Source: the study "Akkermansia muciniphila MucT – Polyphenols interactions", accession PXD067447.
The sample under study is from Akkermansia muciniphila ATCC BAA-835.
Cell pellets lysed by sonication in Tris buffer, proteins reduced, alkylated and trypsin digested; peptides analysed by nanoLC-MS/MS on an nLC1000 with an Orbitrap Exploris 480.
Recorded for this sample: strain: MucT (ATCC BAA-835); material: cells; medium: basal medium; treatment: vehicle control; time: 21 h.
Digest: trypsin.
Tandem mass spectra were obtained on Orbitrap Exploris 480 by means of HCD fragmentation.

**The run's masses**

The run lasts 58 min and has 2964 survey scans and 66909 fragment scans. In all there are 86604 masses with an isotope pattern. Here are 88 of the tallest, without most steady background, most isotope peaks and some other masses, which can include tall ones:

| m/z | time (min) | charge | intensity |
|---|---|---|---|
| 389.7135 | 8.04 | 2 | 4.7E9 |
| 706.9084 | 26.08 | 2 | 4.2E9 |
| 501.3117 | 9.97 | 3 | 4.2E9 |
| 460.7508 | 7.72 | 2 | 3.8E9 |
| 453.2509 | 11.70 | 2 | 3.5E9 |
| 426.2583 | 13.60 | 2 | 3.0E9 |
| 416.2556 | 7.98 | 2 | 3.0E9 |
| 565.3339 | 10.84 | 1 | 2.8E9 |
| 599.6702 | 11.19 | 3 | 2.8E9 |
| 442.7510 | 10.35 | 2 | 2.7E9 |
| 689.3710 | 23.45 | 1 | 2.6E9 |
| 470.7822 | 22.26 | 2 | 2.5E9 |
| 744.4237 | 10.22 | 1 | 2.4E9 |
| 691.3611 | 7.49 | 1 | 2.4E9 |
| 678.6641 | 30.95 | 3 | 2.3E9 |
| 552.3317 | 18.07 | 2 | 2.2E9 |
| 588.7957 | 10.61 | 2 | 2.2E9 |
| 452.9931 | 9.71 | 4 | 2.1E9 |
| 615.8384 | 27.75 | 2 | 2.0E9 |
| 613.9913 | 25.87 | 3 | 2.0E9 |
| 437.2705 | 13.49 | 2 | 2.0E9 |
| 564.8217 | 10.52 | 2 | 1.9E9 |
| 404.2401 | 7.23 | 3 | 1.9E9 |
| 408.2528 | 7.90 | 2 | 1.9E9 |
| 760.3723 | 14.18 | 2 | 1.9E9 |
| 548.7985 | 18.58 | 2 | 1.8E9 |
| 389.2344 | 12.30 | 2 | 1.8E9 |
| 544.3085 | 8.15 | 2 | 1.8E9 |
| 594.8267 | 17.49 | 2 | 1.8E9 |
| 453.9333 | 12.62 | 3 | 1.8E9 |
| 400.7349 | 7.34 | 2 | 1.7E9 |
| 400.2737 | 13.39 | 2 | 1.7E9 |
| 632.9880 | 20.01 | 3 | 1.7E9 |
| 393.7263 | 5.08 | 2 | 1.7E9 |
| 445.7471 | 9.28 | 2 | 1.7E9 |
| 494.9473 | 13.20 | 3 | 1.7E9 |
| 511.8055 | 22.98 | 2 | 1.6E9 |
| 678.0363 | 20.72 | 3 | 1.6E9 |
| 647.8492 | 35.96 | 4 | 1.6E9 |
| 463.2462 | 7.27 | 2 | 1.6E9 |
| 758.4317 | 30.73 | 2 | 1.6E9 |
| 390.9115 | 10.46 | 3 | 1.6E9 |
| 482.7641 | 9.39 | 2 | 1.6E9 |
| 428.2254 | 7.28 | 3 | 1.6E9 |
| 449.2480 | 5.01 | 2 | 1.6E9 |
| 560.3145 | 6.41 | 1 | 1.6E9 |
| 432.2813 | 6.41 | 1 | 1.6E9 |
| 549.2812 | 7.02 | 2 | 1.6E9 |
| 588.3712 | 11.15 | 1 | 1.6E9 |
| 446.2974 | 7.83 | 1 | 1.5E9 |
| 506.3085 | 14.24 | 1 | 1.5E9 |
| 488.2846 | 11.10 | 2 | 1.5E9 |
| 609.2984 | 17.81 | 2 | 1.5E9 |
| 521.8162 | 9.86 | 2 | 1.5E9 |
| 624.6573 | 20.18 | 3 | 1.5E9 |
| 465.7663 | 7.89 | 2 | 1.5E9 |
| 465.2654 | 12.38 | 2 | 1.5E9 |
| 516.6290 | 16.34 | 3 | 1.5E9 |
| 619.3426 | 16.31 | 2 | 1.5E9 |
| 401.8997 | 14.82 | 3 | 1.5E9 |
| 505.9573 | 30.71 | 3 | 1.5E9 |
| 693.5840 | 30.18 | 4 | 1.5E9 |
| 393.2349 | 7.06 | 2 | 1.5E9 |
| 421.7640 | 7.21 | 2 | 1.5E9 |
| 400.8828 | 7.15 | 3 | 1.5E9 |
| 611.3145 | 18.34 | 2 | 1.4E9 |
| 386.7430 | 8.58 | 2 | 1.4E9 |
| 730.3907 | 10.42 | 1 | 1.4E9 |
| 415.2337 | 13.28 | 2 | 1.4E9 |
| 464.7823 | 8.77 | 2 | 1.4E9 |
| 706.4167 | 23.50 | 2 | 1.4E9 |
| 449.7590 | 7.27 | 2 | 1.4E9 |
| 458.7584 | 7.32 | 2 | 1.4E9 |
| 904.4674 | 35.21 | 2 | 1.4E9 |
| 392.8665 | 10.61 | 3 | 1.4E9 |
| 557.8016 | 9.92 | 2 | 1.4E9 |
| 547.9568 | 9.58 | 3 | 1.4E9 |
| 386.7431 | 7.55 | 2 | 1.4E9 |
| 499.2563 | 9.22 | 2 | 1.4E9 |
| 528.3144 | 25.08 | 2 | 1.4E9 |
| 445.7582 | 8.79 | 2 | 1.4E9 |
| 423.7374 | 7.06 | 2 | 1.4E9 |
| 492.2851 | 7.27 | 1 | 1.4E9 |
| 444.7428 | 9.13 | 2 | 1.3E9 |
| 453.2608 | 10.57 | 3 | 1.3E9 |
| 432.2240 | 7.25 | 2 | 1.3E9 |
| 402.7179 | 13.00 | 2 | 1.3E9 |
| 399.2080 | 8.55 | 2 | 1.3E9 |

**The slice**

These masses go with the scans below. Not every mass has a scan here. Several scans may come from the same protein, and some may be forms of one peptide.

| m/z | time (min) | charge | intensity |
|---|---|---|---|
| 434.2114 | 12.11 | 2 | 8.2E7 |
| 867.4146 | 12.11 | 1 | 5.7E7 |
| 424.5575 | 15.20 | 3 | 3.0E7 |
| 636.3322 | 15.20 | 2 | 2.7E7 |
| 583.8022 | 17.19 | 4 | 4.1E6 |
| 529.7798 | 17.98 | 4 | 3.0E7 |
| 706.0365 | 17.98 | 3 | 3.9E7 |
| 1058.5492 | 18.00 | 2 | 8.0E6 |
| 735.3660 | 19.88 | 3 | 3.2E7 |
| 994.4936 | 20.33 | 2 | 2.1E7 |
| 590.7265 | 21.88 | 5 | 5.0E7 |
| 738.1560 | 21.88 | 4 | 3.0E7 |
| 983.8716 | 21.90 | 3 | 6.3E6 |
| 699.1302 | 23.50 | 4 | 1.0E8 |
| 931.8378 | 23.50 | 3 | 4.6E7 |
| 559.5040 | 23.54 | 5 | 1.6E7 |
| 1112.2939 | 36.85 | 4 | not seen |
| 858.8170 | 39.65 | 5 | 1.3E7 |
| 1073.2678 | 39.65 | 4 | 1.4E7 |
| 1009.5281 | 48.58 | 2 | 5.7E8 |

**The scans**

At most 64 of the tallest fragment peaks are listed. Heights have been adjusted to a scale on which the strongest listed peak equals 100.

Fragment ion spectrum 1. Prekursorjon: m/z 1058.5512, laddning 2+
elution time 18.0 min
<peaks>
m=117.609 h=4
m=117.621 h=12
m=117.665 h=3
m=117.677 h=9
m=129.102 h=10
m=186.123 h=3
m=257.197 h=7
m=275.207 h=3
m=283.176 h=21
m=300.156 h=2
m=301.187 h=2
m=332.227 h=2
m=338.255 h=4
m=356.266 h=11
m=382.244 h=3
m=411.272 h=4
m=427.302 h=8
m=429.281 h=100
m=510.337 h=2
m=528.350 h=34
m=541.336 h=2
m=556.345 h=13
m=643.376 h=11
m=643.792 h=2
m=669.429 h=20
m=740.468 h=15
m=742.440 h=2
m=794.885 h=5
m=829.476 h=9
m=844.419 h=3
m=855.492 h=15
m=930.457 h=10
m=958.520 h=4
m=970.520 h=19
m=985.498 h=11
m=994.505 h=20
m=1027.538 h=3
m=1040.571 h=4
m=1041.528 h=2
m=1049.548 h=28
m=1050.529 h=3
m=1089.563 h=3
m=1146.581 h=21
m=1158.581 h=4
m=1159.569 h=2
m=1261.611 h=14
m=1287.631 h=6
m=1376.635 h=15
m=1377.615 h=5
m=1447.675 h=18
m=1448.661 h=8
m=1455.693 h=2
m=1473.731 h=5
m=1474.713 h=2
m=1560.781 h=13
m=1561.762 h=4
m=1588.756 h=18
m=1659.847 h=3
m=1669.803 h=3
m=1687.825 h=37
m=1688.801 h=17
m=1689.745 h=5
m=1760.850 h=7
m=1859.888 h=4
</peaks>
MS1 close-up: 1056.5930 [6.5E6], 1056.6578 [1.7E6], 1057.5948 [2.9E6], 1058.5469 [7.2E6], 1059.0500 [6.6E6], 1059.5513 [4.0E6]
Fragment ions: y2+ (275.207); y3+ (332.227); y4+ (429.281); y5+ (528.350); y6+ (643.376); y7+ (742.440); y8+ (829.476); y9+ (958.520); y10+ (1089.563); y11+ (1146.581); y12+ (1261.611); y13+ (1376.635); y14+ (1447.675); y17+ (1760.850); y18+ (1859.888); y18++ (930.457); y19++ (994.505); b2+ (257.197); b3+ (356.266); b4+ (427.302); b5+ (556.345); b6+ (669.429); b7+ (740.468); b8+ (855.492); b9+ (970.520); b10+ (1027.538); b11+ (1158.581); b12+ (1287.631); b14+ (1473.731); b15+ (1588.756); b15++ (794.885); b16+ (1687.825); b16++ (844.419); b19++ (985.498); y1-H2O+ (129.102); y4-H2O+ (411.272); b3-H2O+ (338.255); b16-H2O+ (1669.803); p-H2O++ (1049.548); int GK (186.123); int PGK (283.176); int VAE (300.156); int VPGK (382.244)
Rank 1: KKVAELADDGMESVDVPGKK [99%]
Protein: Transcription termination factor Rho (rho, B2UQ10)

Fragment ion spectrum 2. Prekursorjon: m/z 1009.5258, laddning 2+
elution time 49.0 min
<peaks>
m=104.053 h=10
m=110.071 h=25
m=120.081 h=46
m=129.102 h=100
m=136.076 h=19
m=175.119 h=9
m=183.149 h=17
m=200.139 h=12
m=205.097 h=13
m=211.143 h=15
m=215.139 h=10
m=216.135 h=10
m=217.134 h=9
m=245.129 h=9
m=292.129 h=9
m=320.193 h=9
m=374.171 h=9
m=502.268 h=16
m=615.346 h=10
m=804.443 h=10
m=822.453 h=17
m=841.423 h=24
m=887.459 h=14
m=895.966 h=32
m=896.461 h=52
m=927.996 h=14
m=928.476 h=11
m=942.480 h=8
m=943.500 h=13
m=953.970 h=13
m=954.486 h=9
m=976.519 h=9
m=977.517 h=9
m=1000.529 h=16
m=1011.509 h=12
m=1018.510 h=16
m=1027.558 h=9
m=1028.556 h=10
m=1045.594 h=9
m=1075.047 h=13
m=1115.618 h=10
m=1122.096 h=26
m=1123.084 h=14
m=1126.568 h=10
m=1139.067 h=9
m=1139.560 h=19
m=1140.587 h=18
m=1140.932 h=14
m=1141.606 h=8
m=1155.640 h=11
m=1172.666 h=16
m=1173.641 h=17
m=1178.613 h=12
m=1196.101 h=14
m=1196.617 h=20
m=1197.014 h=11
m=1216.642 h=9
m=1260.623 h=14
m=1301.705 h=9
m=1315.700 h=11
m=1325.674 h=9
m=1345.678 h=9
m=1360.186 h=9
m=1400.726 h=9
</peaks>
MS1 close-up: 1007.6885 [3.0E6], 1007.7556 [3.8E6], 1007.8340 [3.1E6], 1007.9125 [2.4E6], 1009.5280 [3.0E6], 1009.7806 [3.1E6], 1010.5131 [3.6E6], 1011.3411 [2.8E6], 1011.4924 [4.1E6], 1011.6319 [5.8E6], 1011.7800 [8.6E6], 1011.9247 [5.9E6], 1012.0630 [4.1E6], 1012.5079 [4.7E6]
Fragment ions: none made
Rank 1: no reliable match

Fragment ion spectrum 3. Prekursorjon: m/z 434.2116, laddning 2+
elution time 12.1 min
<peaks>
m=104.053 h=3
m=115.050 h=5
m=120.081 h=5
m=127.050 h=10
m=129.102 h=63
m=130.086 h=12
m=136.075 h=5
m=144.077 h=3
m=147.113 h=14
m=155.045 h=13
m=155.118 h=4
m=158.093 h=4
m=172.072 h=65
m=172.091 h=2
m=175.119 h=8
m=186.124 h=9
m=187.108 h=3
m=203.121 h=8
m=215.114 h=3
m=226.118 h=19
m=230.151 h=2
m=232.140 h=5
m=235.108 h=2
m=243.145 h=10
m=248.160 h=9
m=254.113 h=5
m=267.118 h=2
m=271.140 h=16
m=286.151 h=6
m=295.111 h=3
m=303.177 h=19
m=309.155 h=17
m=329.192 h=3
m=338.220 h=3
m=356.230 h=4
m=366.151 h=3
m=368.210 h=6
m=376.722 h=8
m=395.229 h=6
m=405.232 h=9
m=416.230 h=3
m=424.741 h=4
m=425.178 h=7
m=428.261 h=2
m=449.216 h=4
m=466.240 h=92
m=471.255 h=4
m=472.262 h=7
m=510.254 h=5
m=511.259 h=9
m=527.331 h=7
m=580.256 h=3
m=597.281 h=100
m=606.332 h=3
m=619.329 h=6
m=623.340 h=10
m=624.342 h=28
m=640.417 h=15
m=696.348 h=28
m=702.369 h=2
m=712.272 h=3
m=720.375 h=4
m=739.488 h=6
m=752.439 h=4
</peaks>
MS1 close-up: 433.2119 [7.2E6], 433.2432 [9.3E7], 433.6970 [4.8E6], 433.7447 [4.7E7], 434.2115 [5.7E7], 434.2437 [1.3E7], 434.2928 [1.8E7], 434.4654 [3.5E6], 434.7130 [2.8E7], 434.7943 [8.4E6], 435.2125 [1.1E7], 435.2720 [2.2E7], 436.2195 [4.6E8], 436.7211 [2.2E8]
Fragment ions: y1+ (175.119); y2+ (232.140); y3+ (303.177); y4+ (466.240); y5+ (597.281); y6+ (696.348); b2+ (172.072); b3+ (271.140); y1-NH3+ (158.093); y2-NH3+ (215.114); y3-NH3+ (286.151); y4-NH3+ (449.216); y5-NH3+ (580.256); b2-NH3+ (155.045); b3-NH3+ (254.113); a2+ (144.077); a3+ (243.145); int YA (235.108); int MY-CO (267.118); int MY (295.111); imm M (104.053); imm Y (136.075)
Rank 1: GNVMYAGR [99%]
Protein: Argininosuccinate synthase (argG, B2UP27)
Another precursor seems to contribute: GGKLDFTK, 2+, precursor 433.24. Ions: b2+ (115.050); y1+ (147.113); y2+ (248.160); b4+ (356.230); y3+ (395.229); b5+ (471.255); y4+ (510.254); y5+ (623.340)

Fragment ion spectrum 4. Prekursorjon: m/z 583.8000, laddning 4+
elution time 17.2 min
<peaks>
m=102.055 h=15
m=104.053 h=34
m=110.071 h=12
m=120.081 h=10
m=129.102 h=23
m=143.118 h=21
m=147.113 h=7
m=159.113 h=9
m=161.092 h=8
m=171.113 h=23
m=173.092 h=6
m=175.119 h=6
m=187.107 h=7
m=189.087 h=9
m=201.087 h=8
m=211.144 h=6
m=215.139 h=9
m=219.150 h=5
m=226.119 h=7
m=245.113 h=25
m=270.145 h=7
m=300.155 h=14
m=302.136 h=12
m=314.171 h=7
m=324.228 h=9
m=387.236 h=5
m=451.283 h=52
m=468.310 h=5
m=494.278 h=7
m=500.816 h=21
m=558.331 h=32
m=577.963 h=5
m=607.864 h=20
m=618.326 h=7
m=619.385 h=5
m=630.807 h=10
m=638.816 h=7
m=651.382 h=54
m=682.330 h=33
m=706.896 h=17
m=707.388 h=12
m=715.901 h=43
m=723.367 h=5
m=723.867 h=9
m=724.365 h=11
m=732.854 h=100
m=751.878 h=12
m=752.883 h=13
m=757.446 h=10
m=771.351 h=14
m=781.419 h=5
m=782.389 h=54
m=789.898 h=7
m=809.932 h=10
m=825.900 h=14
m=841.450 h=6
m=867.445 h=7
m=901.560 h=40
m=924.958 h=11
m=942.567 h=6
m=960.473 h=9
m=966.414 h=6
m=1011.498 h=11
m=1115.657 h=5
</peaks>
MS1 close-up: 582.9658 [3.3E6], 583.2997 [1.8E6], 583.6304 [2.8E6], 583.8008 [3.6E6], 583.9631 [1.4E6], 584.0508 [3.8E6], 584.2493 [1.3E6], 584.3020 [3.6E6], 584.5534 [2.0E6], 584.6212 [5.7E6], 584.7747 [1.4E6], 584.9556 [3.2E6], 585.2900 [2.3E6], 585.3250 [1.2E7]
Fragment ions: y1+ (147.113); y5+ (619.385); y8+ (901.560); y8++ (451.283); y9++ (500.816); y10+ (1115.657); y10++ (558.331); y11++ (607.864); y12++ (651.382); y13++ (715.901); y14++ (781.419); y15++ (809.932); y16++ (867.445); y17++ (924.958); y18++ (960.473); b2+ (171.113); b3+ (300.155); b8+ (771.351); y1-H2O+ (129.102); y13-H2O++ (706.896); y13-NH3++ (707.388); a2+ (143.118); int SV-CO (159.113); int TS-CO (161.092); int AE-CO (173.092); int SV (187.107); int TS (189.087); int AE (201.087); int SVD (302.136); int AEL (314.171); imm E (102.055); imm M (104.053)
Rank 1: VAELADDGMESVDVPGKKTSRK [99%]
Protein: Transcription termination factor Rho (rho, B2UQ10)

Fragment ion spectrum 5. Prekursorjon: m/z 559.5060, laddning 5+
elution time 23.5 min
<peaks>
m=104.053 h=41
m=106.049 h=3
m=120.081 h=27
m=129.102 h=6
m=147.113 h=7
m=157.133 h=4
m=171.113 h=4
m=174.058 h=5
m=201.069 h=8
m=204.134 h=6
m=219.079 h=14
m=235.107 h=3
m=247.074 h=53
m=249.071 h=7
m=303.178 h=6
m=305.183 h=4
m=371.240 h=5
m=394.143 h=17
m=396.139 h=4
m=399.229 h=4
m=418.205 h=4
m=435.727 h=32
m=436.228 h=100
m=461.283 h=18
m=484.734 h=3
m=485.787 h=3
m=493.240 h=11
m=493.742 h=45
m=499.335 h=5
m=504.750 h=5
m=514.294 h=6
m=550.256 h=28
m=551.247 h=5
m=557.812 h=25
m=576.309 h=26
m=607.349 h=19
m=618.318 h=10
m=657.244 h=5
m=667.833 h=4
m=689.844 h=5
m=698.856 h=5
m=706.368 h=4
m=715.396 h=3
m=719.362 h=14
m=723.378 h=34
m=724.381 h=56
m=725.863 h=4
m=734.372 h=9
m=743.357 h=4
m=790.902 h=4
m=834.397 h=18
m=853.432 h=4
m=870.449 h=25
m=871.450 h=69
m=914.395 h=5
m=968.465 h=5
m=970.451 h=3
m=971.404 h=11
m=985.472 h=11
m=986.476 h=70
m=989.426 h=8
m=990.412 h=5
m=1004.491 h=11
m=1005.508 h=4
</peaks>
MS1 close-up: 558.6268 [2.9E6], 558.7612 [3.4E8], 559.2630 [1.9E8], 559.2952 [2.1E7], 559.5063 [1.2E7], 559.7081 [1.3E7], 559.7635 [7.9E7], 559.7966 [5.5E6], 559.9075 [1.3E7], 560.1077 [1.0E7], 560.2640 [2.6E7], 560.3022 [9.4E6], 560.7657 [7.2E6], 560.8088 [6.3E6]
Fragment ions: y3+ (371.240); y4+ (499.335); y9++ (485.787); y10++ (514.294); y11++ (557.812); y12++ (607.349); b2++ (129.102); b8+++ (303.178); b13++ (698.856); b14++ (734.372); b15++ (790.902); b11-NH3++ (618.318); b13-H2O++ (689.844); b14-NH3++ (725.863)
Rank 1: KKPVEEVPETDGSAIVSGTEAAVKPVR [90%]
Protein: Transcription termination factor Rho (rho, B2UQ10)
Another precursor seems to contribute: MDFFDRTGK, 2+, precursor 558.76. Ions: y1+ (147.113); y2+ (204.134); b2+ (247.074); y3+ (305.183); b3+ (394.143); y4+ (461.283); y5+ (576.309); y6+ (723.378); y7+ (870.449); y8+ (985.472)

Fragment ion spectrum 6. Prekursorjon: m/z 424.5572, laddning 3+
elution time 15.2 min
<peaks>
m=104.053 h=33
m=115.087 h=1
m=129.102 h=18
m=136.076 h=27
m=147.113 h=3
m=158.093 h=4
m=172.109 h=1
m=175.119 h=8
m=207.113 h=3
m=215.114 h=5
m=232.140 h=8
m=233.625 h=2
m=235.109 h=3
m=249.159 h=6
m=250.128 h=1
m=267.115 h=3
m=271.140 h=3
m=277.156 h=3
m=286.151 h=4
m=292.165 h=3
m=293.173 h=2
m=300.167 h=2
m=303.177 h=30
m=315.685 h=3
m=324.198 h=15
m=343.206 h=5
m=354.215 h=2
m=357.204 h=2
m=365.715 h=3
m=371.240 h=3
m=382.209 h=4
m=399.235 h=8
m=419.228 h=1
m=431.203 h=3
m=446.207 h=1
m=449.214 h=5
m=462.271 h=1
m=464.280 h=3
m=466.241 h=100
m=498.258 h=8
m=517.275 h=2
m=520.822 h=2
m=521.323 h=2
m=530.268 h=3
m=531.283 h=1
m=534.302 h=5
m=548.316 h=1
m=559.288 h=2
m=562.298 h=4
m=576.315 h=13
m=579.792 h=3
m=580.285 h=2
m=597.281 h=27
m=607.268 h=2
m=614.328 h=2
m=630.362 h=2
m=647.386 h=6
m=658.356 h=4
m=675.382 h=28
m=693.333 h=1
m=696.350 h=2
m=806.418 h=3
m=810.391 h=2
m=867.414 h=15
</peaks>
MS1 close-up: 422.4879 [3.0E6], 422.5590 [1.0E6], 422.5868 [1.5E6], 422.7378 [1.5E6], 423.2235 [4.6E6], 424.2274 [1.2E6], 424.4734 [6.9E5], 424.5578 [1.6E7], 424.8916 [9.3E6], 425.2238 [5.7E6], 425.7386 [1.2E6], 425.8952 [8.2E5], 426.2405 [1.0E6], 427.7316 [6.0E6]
Compared with scan 3, this peptide measures about 404.24 Da heavier. Recurring here: scan 3's y1+, y2+, y3+, y4+, y5+ and y6+. Shifted by that mass: that scan's b2+ to 576.315 (b5+ here), b3+ to 675.382 (b6+ here).
Fragment ions: y1+ (175.119); y2+ (232.140); y3+ (303.177); y4+ (466.241); y4++ (233.625); y5+ (597.281); y6+ (696.350); y7+ (810.391); y8+ (867.414); y9++ (498.258); y10++ (579.792); b2+ (277.156); b4+ (462.271); b5+ (576.315); b6+ (675.382); b7+ (806.418); y1-NH3+ (158.093); y2-NH3+ (215.114); y3-NH3+ (286.151); y4-NH3+ (449.214); b5-NH3+ (559.288); b6-NH3+ (658.356); a2+ (249.159); a5+ (548.316); a6+ (647.386); int YA-CO (207.113); int YA (235.109); int GNV (271.140); int YK (292.165); int KGN (300.167); int KGNV (399.235); imm M (104.053); imm Y (136.076)
Rank 1: LYKGNVMYAGR [99%]
Protein: Argininosuccinate synthase (argG, B2UP27)

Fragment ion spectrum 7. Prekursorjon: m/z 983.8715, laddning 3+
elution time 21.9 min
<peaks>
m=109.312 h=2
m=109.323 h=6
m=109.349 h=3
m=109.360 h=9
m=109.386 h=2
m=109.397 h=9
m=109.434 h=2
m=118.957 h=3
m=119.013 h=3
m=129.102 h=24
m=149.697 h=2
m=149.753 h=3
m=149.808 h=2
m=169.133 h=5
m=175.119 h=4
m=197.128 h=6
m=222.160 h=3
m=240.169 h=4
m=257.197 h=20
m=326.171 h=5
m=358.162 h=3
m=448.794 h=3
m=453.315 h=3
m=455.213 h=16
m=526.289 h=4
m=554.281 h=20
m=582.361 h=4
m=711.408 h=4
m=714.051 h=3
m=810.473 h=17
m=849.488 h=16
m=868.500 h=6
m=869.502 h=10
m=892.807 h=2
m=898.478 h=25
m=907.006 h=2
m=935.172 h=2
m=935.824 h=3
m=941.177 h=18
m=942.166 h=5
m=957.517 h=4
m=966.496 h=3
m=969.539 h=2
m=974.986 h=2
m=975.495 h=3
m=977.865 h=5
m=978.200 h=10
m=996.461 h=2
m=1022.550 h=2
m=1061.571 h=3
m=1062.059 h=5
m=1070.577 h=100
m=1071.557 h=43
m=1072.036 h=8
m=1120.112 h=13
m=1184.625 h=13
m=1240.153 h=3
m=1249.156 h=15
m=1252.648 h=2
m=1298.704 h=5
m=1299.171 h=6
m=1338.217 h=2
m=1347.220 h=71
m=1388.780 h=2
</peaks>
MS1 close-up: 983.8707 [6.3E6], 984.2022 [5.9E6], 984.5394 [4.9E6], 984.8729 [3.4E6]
Fragment ions: y1+ (175.119); y8++ (448.794); y17++ (849.488); y18++ (907.006); y19++ (957.517); y21++ (1070.577); y22++ (1120.112); y23++ (1184.625); y24++ (1249.156); y25++ (1298.704); y26++ (1347.220); y27+++ (941.177); b2+ (257.197); b2++ (129.102); b4+ (453.315); b5+ (582.361); b6+ (711.408); b7+ (810.473); b11+ (1252.648); y18-NH3++ (898.478); y21-H2O++ (1061.571); y21-NH3++ (1062.059); y24-H2O++ (1240.153); y26-H2O++ (1338.217); b2-NH3+ (240.169); p-H2O+++ (977.865); p-NH3+++ (978.200); int PV-CO (169.133); int PV (197.128); int PVE (326.171); int VEE (358.162); int PVEE (455.213); int PVEEV (554.281)
Rank 1: KKPVEEVPETDGSAIVSGTEAAVKPVRR [90%]
Protein: Transcription termination factor Rho (rho, B2UQ10)

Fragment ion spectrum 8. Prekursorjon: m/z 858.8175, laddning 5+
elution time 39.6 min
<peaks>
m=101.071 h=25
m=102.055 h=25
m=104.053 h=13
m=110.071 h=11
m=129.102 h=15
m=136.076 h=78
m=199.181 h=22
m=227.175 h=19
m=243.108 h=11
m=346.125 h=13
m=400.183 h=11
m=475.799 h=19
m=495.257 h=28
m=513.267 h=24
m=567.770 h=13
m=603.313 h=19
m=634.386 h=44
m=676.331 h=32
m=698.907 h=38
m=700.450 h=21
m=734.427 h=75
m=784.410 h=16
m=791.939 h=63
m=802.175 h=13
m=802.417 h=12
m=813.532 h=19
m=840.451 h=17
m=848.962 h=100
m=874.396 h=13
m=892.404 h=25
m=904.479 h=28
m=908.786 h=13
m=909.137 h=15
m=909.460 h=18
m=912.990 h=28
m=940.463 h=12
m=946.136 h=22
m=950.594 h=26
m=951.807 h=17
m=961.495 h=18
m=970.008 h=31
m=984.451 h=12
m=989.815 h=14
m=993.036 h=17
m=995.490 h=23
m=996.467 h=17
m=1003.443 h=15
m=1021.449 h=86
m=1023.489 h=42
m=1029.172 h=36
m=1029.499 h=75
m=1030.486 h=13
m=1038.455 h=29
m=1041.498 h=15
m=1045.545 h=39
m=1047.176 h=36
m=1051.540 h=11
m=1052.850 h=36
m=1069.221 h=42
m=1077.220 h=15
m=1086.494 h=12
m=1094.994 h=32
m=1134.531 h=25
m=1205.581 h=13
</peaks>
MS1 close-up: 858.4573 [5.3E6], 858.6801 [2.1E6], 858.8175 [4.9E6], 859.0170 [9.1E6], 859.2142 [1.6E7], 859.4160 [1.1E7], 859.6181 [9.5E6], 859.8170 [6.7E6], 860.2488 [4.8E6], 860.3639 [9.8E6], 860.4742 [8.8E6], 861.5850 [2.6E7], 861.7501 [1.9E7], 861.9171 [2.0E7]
Fragment ions: y6+ (700.450); y7+ (813.532); y8+ (950.594); y8++ (475.799); y11++ (634.386); y12++ (698.907); y13++ (734.427); y14++ (791.939); y15++ (848.962); y16++ (912.990); y17++ (970.008); y18++ (1051.540); y24+++ (908.786); y25+++ (951.807); y26+++ (995.490); y27+++ (1029.172); y28+++ (1052.850); b4+ (400.183); b5+ (513.267); b6+ (676.331); b8+ (892.404); b9+ (1021.449); b10+ (1134.531); b11+ (1205.581); b19++ (1038.455); b20++ (1094.994); y1-H2O+ (129.102); y15-NH3++ (840.451); y16-NH3++ (904.479); y17-NH3++ (961.495); b5-H2O+ (495.257); b8-H2O+ (874.396); b9-H2O+ (1003.443); int NQ (243.108); int SEE (346.125); imm Q (101.071); imm E (102.055); imm M (104.053); imm H (110.071); imm Y (136.076); y27+++ isotope (1029.499)
Rank 1: SPQSLYSEEIATMEGGHEELYNQNDAEGFIHLNGLRLK [99%]
Protein: Argininosuccinate synthase (argG, B2UP27)

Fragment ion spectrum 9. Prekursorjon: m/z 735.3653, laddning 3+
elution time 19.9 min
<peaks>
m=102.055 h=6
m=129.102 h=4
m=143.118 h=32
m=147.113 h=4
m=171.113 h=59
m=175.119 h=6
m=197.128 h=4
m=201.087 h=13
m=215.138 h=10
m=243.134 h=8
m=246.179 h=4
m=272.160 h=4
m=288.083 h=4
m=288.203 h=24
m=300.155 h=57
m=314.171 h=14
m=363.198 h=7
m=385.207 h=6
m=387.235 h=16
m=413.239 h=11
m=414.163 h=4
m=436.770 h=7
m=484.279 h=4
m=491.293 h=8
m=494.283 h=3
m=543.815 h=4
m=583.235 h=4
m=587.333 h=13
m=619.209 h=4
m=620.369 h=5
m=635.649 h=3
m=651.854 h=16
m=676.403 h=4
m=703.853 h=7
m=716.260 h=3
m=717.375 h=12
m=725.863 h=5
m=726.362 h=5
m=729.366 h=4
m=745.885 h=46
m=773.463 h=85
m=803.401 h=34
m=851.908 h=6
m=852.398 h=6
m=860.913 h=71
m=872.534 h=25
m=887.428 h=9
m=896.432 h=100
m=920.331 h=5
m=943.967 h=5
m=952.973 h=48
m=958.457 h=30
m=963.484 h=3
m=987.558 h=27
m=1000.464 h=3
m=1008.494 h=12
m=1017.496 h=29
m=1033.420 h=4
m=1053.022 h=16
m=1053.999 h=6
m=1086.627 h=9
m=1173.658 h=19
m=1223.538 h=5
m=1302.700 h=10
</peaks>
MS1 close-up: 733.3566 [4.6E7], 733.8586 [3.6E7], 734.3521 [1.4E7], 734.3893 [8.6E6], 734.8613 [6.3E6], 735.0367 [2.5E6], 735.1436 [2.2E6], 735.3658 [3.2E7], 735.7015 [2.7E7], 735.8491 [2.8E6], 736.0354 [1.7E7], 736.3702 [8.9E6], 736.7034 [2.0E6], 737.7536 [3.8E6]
Compared with scan 4, this peptide measures about 128.10 Da lighter. The peaks in common include that scan's b2+ and b3+. Moved by the same mass, divided by the ion's charge: that scan's y5+ to 491.293 (y4+ here), y8+ to 773.463 (y7+ here), y8++ to 387.235 (y7++ here), y9++ to 436.770 (y8++ here), y10+ to 987.558 (y9+ here).
Fragment ions: y1+ (175.119); y3+ (363.198); y4+ (491.293); y7+ (773.463); y7++ (387.235); y8+ (872.534); y8++ (436.770); y9+ (987.558); y9++ (494.283); y10+ (1086.627); y10++ (543.815); y11+ (1173.658); y11++ (587.333); y12+ (1302.700); y12++ (651.854); y13++ (717.375); y14++ (745.885); y15++ (803.401); y16++ (860.913); y17++ (896.432); y18++ (952.973); y18+++ (635.649); y19++ (1017.496); y20++ (1053.022); b2+ (171.113); b3+ (300.155); b4+ (413.239); b5+ (484.279); y16-H2O++ (851.908); y16-NH3++ (852.398); y17-H2O++ (887.428); y18-H2O++ (943.967); y19-H2O++ (1008.494); a2+ (143.118); a3+ (272.160); p-H2O+++ (729.366); int VP (197.128); int AE (201.087); int EL-CO (215.138); int EL (243.134); int DDG (288.083); int AEL (314.171); int AELA (385.207); imm E (102.055)
Rank 1: VAELADDGMESVDVPGKKTSR [99%]
Protein: Transcription termination factor Rho (rho, B2UQ10)

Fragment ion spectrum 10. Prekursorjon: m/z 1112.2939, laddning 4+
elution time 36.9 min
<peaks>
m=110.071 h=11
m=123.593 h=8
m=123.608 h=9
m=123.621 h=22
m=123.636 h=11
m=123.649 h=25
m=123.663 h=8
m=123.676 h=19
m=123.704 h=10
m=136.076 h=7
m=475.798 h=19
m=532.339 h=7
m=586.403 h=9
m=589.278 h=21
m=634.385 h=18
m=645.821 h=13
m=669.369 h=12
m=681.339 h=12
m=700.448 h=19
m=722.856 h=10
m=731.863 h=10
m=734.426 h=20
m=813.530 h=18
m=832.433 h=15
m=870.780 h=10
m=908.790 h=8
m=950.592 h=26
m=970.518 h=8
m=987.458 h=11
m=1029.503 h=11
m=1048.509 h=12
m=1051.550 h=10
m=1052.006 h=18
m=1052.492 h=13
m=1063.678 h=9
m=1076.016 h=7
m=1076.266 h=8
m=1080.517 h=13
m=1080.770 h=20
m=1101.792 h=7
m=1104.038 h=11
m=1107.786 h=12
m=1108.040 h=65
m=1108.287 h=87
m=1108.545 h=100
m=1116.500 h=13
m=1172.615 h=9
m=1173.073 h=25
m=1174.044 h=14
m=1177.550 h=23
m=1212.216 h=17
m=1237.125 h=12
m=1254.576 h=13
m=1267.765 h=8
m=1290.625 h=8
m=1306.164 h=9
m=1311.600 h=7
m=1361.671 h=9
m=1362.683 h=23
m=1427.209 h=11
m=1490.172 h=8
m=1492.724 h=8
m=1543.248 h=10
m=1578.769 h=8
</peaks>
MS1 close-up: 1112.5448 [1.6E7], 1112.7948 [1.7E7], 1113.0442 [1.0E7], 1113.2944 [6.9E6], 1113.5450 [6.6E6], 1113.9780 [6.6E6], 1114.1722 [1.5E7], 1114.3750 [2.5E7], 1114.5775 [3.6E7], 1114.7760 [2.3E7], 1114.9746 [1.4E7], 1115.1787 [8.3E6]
Against scan 8, this peptide measures about 156.10 Da heavier. Shared peaks include scan 8's y6+, y7+, y8+, y8++, y11++, y13++, y18++ and y24+++. Shifted by that mass: scan 8's b5+ to 669.369 (b6+ here), b6+ to 832.433 (b7+ here), b8+ to 1048.509 (b9+ here), b9+ to 1177.550 (b10+ here), b10+ to 1290.625 (b11+ here).
Fragment ions: y5+ (586.403); y6+ (700.448); y7+ (813.530); y8+ (950.592); y8++ (475.798); y9+ (1063.678); y9++ (532.339); y11+ (1267.765); y11++ (634.385); y13++ (734.426); y18++ (1051.550); y20++ (1172.615); y21++ (1237.125); y22+++ (870.780); y24++ (1362.683); y24+++ (908.790); y25++ (1427.209); y26++ (1492.724); y27++ (1543.248); y28++ (1578.769); b6+ (669.369); b7+ (832.433); b9+ (1048.509); b10+ (1177.550); b10++ (589.278); b11+ (1290.625); b11++ (645.821); b12+ (1361.671); b12++ (681.339); b13++ (731.863); b18++ (987.458); b20++ (1116.500); b22++ (1254.576); b23++ (1311.600); b26++ (1490.172); b13-H2O++ (722.856); p-H2O++++ (1107.786); p-NH3++++ (1108.040); imm H (110.071); imm Y (136.076); p-NH3++++ isotope (1108.287); p-NH3++++ 2nd isotope (1108.545)
Rank 1: RSPQSLYSEEIATMEGGHEELYNQNDAEGFIHLNGLRLK [99%]
Protein: Argininosuccinate synthase (argG, B2UP27)

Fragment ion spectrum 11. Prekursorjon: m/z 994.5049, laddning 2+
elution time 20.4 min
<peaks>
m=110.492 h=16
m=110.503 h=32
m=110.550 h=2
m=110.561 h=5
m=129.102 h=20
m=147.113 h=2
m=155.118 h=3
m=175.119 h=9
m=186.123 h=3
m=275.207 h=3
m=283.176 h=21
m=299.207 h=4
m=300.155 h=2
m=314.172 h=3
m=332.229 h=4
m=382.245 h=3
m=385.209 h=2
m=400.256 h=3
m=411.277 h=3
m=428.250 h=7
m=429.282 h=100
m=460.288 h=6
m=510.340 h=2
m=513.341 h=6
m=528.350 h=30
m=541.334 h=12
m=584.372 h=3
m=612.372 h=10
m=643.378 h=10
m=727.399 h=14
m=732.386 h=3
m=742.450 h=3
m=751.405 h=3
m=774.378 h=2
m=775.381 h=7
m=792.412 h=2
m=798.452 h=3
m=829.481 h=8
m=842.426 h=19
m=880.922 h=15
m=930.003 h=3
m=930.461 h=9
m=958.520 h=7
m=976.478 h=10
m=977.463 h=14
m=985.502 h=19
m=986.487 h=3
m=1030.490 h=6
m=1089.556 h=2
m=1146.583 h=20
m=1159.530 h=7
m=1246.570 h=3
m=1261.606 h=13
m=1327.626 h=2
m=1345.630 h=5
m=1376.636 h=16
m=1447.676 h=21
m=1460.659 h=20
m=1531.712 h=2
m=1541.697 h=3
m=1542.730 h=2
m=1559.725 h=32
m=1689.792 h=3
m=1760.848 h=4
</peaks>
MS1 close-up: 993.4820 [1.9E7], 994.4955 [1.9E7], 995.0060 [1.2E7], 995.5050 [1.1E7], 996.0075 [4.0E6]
Relative to scan 1, this peptide measures about 128.09 Da lighter. The peaks in common include scan 1's y9+, y10+, y11+, y12+, y13+, y14+, y17+ and y18++. Moved by the same mass: that scan's b4+ to 299.207 (b3+ here), b5+ to 428.250 (b4+ here), b6+ to 541.334 (b5+ here), b7+ to 612.372 (b6+ here), b8+ to 727.399 (b7+ here).
Fragment ions: y1+ (147.113); y2+ (275.207); y3+ (332.229); y4+ (429.282); y5+ (528.350); y6+ (643.378); y7+ (742.450); y8+ (829.481); y9+ (958.520); y10+ (1089.556); y11+ (1146.583); y12+ (1261.606); y13+ (1376.636); y14+ (1447.676); y16+ (1689.792); y17+ (1760.848); y17++ (880.922); y18++ (930.461); b3+ (299.207); b4+ (428.250); b5+ (541.334); b6+ (612.372); b7+ (727.399); b8+ (842.426); b10+ (1030.490); b11+ (1159.530); b12+ (1246.570); b13+ (1345.630); b14+ (1460.659); b15+ (1559.725); y1-H2O+ (129.102); b13-H2O+ (1327.626); a4+ (400.256); a5+ (513.341); p-H2O++ (985.502); int GK (186.123); int PGK (283.176); int VAE (300.155); int AEL (314.172); int VPGK (382.245); int AELA (385.209)
Rank 1: KVAELADDGMESVDVPGKK [99%]
Protein: Transcription termination factor Rho (rho, B2UQ10)

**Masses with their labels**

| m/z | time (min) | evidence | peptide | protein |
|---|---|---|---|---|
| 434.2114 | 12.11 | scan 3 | GNVMYAGR | argG |
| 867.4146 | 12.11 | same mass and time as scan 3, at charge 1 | GNVMYAGR | argG |
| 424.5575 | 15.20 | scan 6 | LYKGNVMYAGR | argG |
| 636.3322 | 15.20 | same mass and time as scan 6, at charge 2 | LYKGNVMYAGR | argG |
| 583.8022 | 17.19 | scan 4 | VAELADDGMESVDVPGKKTSRK | rho |
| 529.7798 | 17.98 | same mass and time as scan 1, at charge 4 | KKVAELADDGMESVDVPGKK | rho |
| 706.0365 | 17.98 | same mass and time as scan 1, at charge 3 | KKVAELADDGMESVDVPGKK | rho |
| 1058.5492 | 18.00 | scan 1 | KKVAELADDGMESVDVPGKK | rho |
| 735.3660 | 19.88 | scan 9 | VAELADDGMESVDVPGKKTSR | rho |
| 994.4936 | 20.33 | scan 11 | KVAELADDGMESVDVPGKK | rho |
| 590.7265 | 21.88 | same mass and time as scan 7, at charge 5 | KKPVEEVPETDGSAIVSGTEAAVKPVRR | rho |
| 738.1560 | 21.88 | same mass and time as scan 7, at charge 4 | KKPVEEVPETDGSAIVSGTEAAVKPVRR | rho |
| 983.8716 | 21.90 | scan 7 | KKPVEEVPETDGSAIVSGTEAAVKPVRR | rho |
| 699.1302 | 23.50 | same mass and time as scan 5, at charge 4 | KKPVEEVPETDGSAIVSGTEAAVKPVR | rho |
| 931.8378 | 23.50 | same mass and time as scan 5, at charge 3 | KKPVEEVPETDGSAIVSGTEAAVKPVR | rho |
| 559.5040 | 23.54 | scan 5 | KKPVEEVPETDGSAIVSGTEAAVKPVR | rho |
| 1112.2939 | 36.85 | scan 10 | RSPQSLYSEEIATMEGGHEELYNQNDAEGFIHLNGLRLK | argG |
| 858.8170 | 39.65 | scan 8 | SPQSLYSEEIATMEGGHEELYNQNDAEGFIHLNGLRLK | argG |
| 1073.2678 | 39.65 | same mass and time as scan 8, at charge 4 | SPQSLYSEEIATMEGGHEELYNQNDAEGFIHLNGLRLK | argG |
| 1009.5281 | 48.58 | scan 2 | unassigned | - |

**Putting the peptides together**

- Scans 1, 4, 5, 7, 9 and 11: 6 peptides of Transcription termination factor Rho (rho, B2UQ10). These scans cover residues 61-84 and 108-135 of its 659 residues.
- Scans 3, 6, 8 and 10: 4 peptides of Argininosuccinate synthase (argG, B2UP27). These scans cover residues 370-419 of its 430 residues.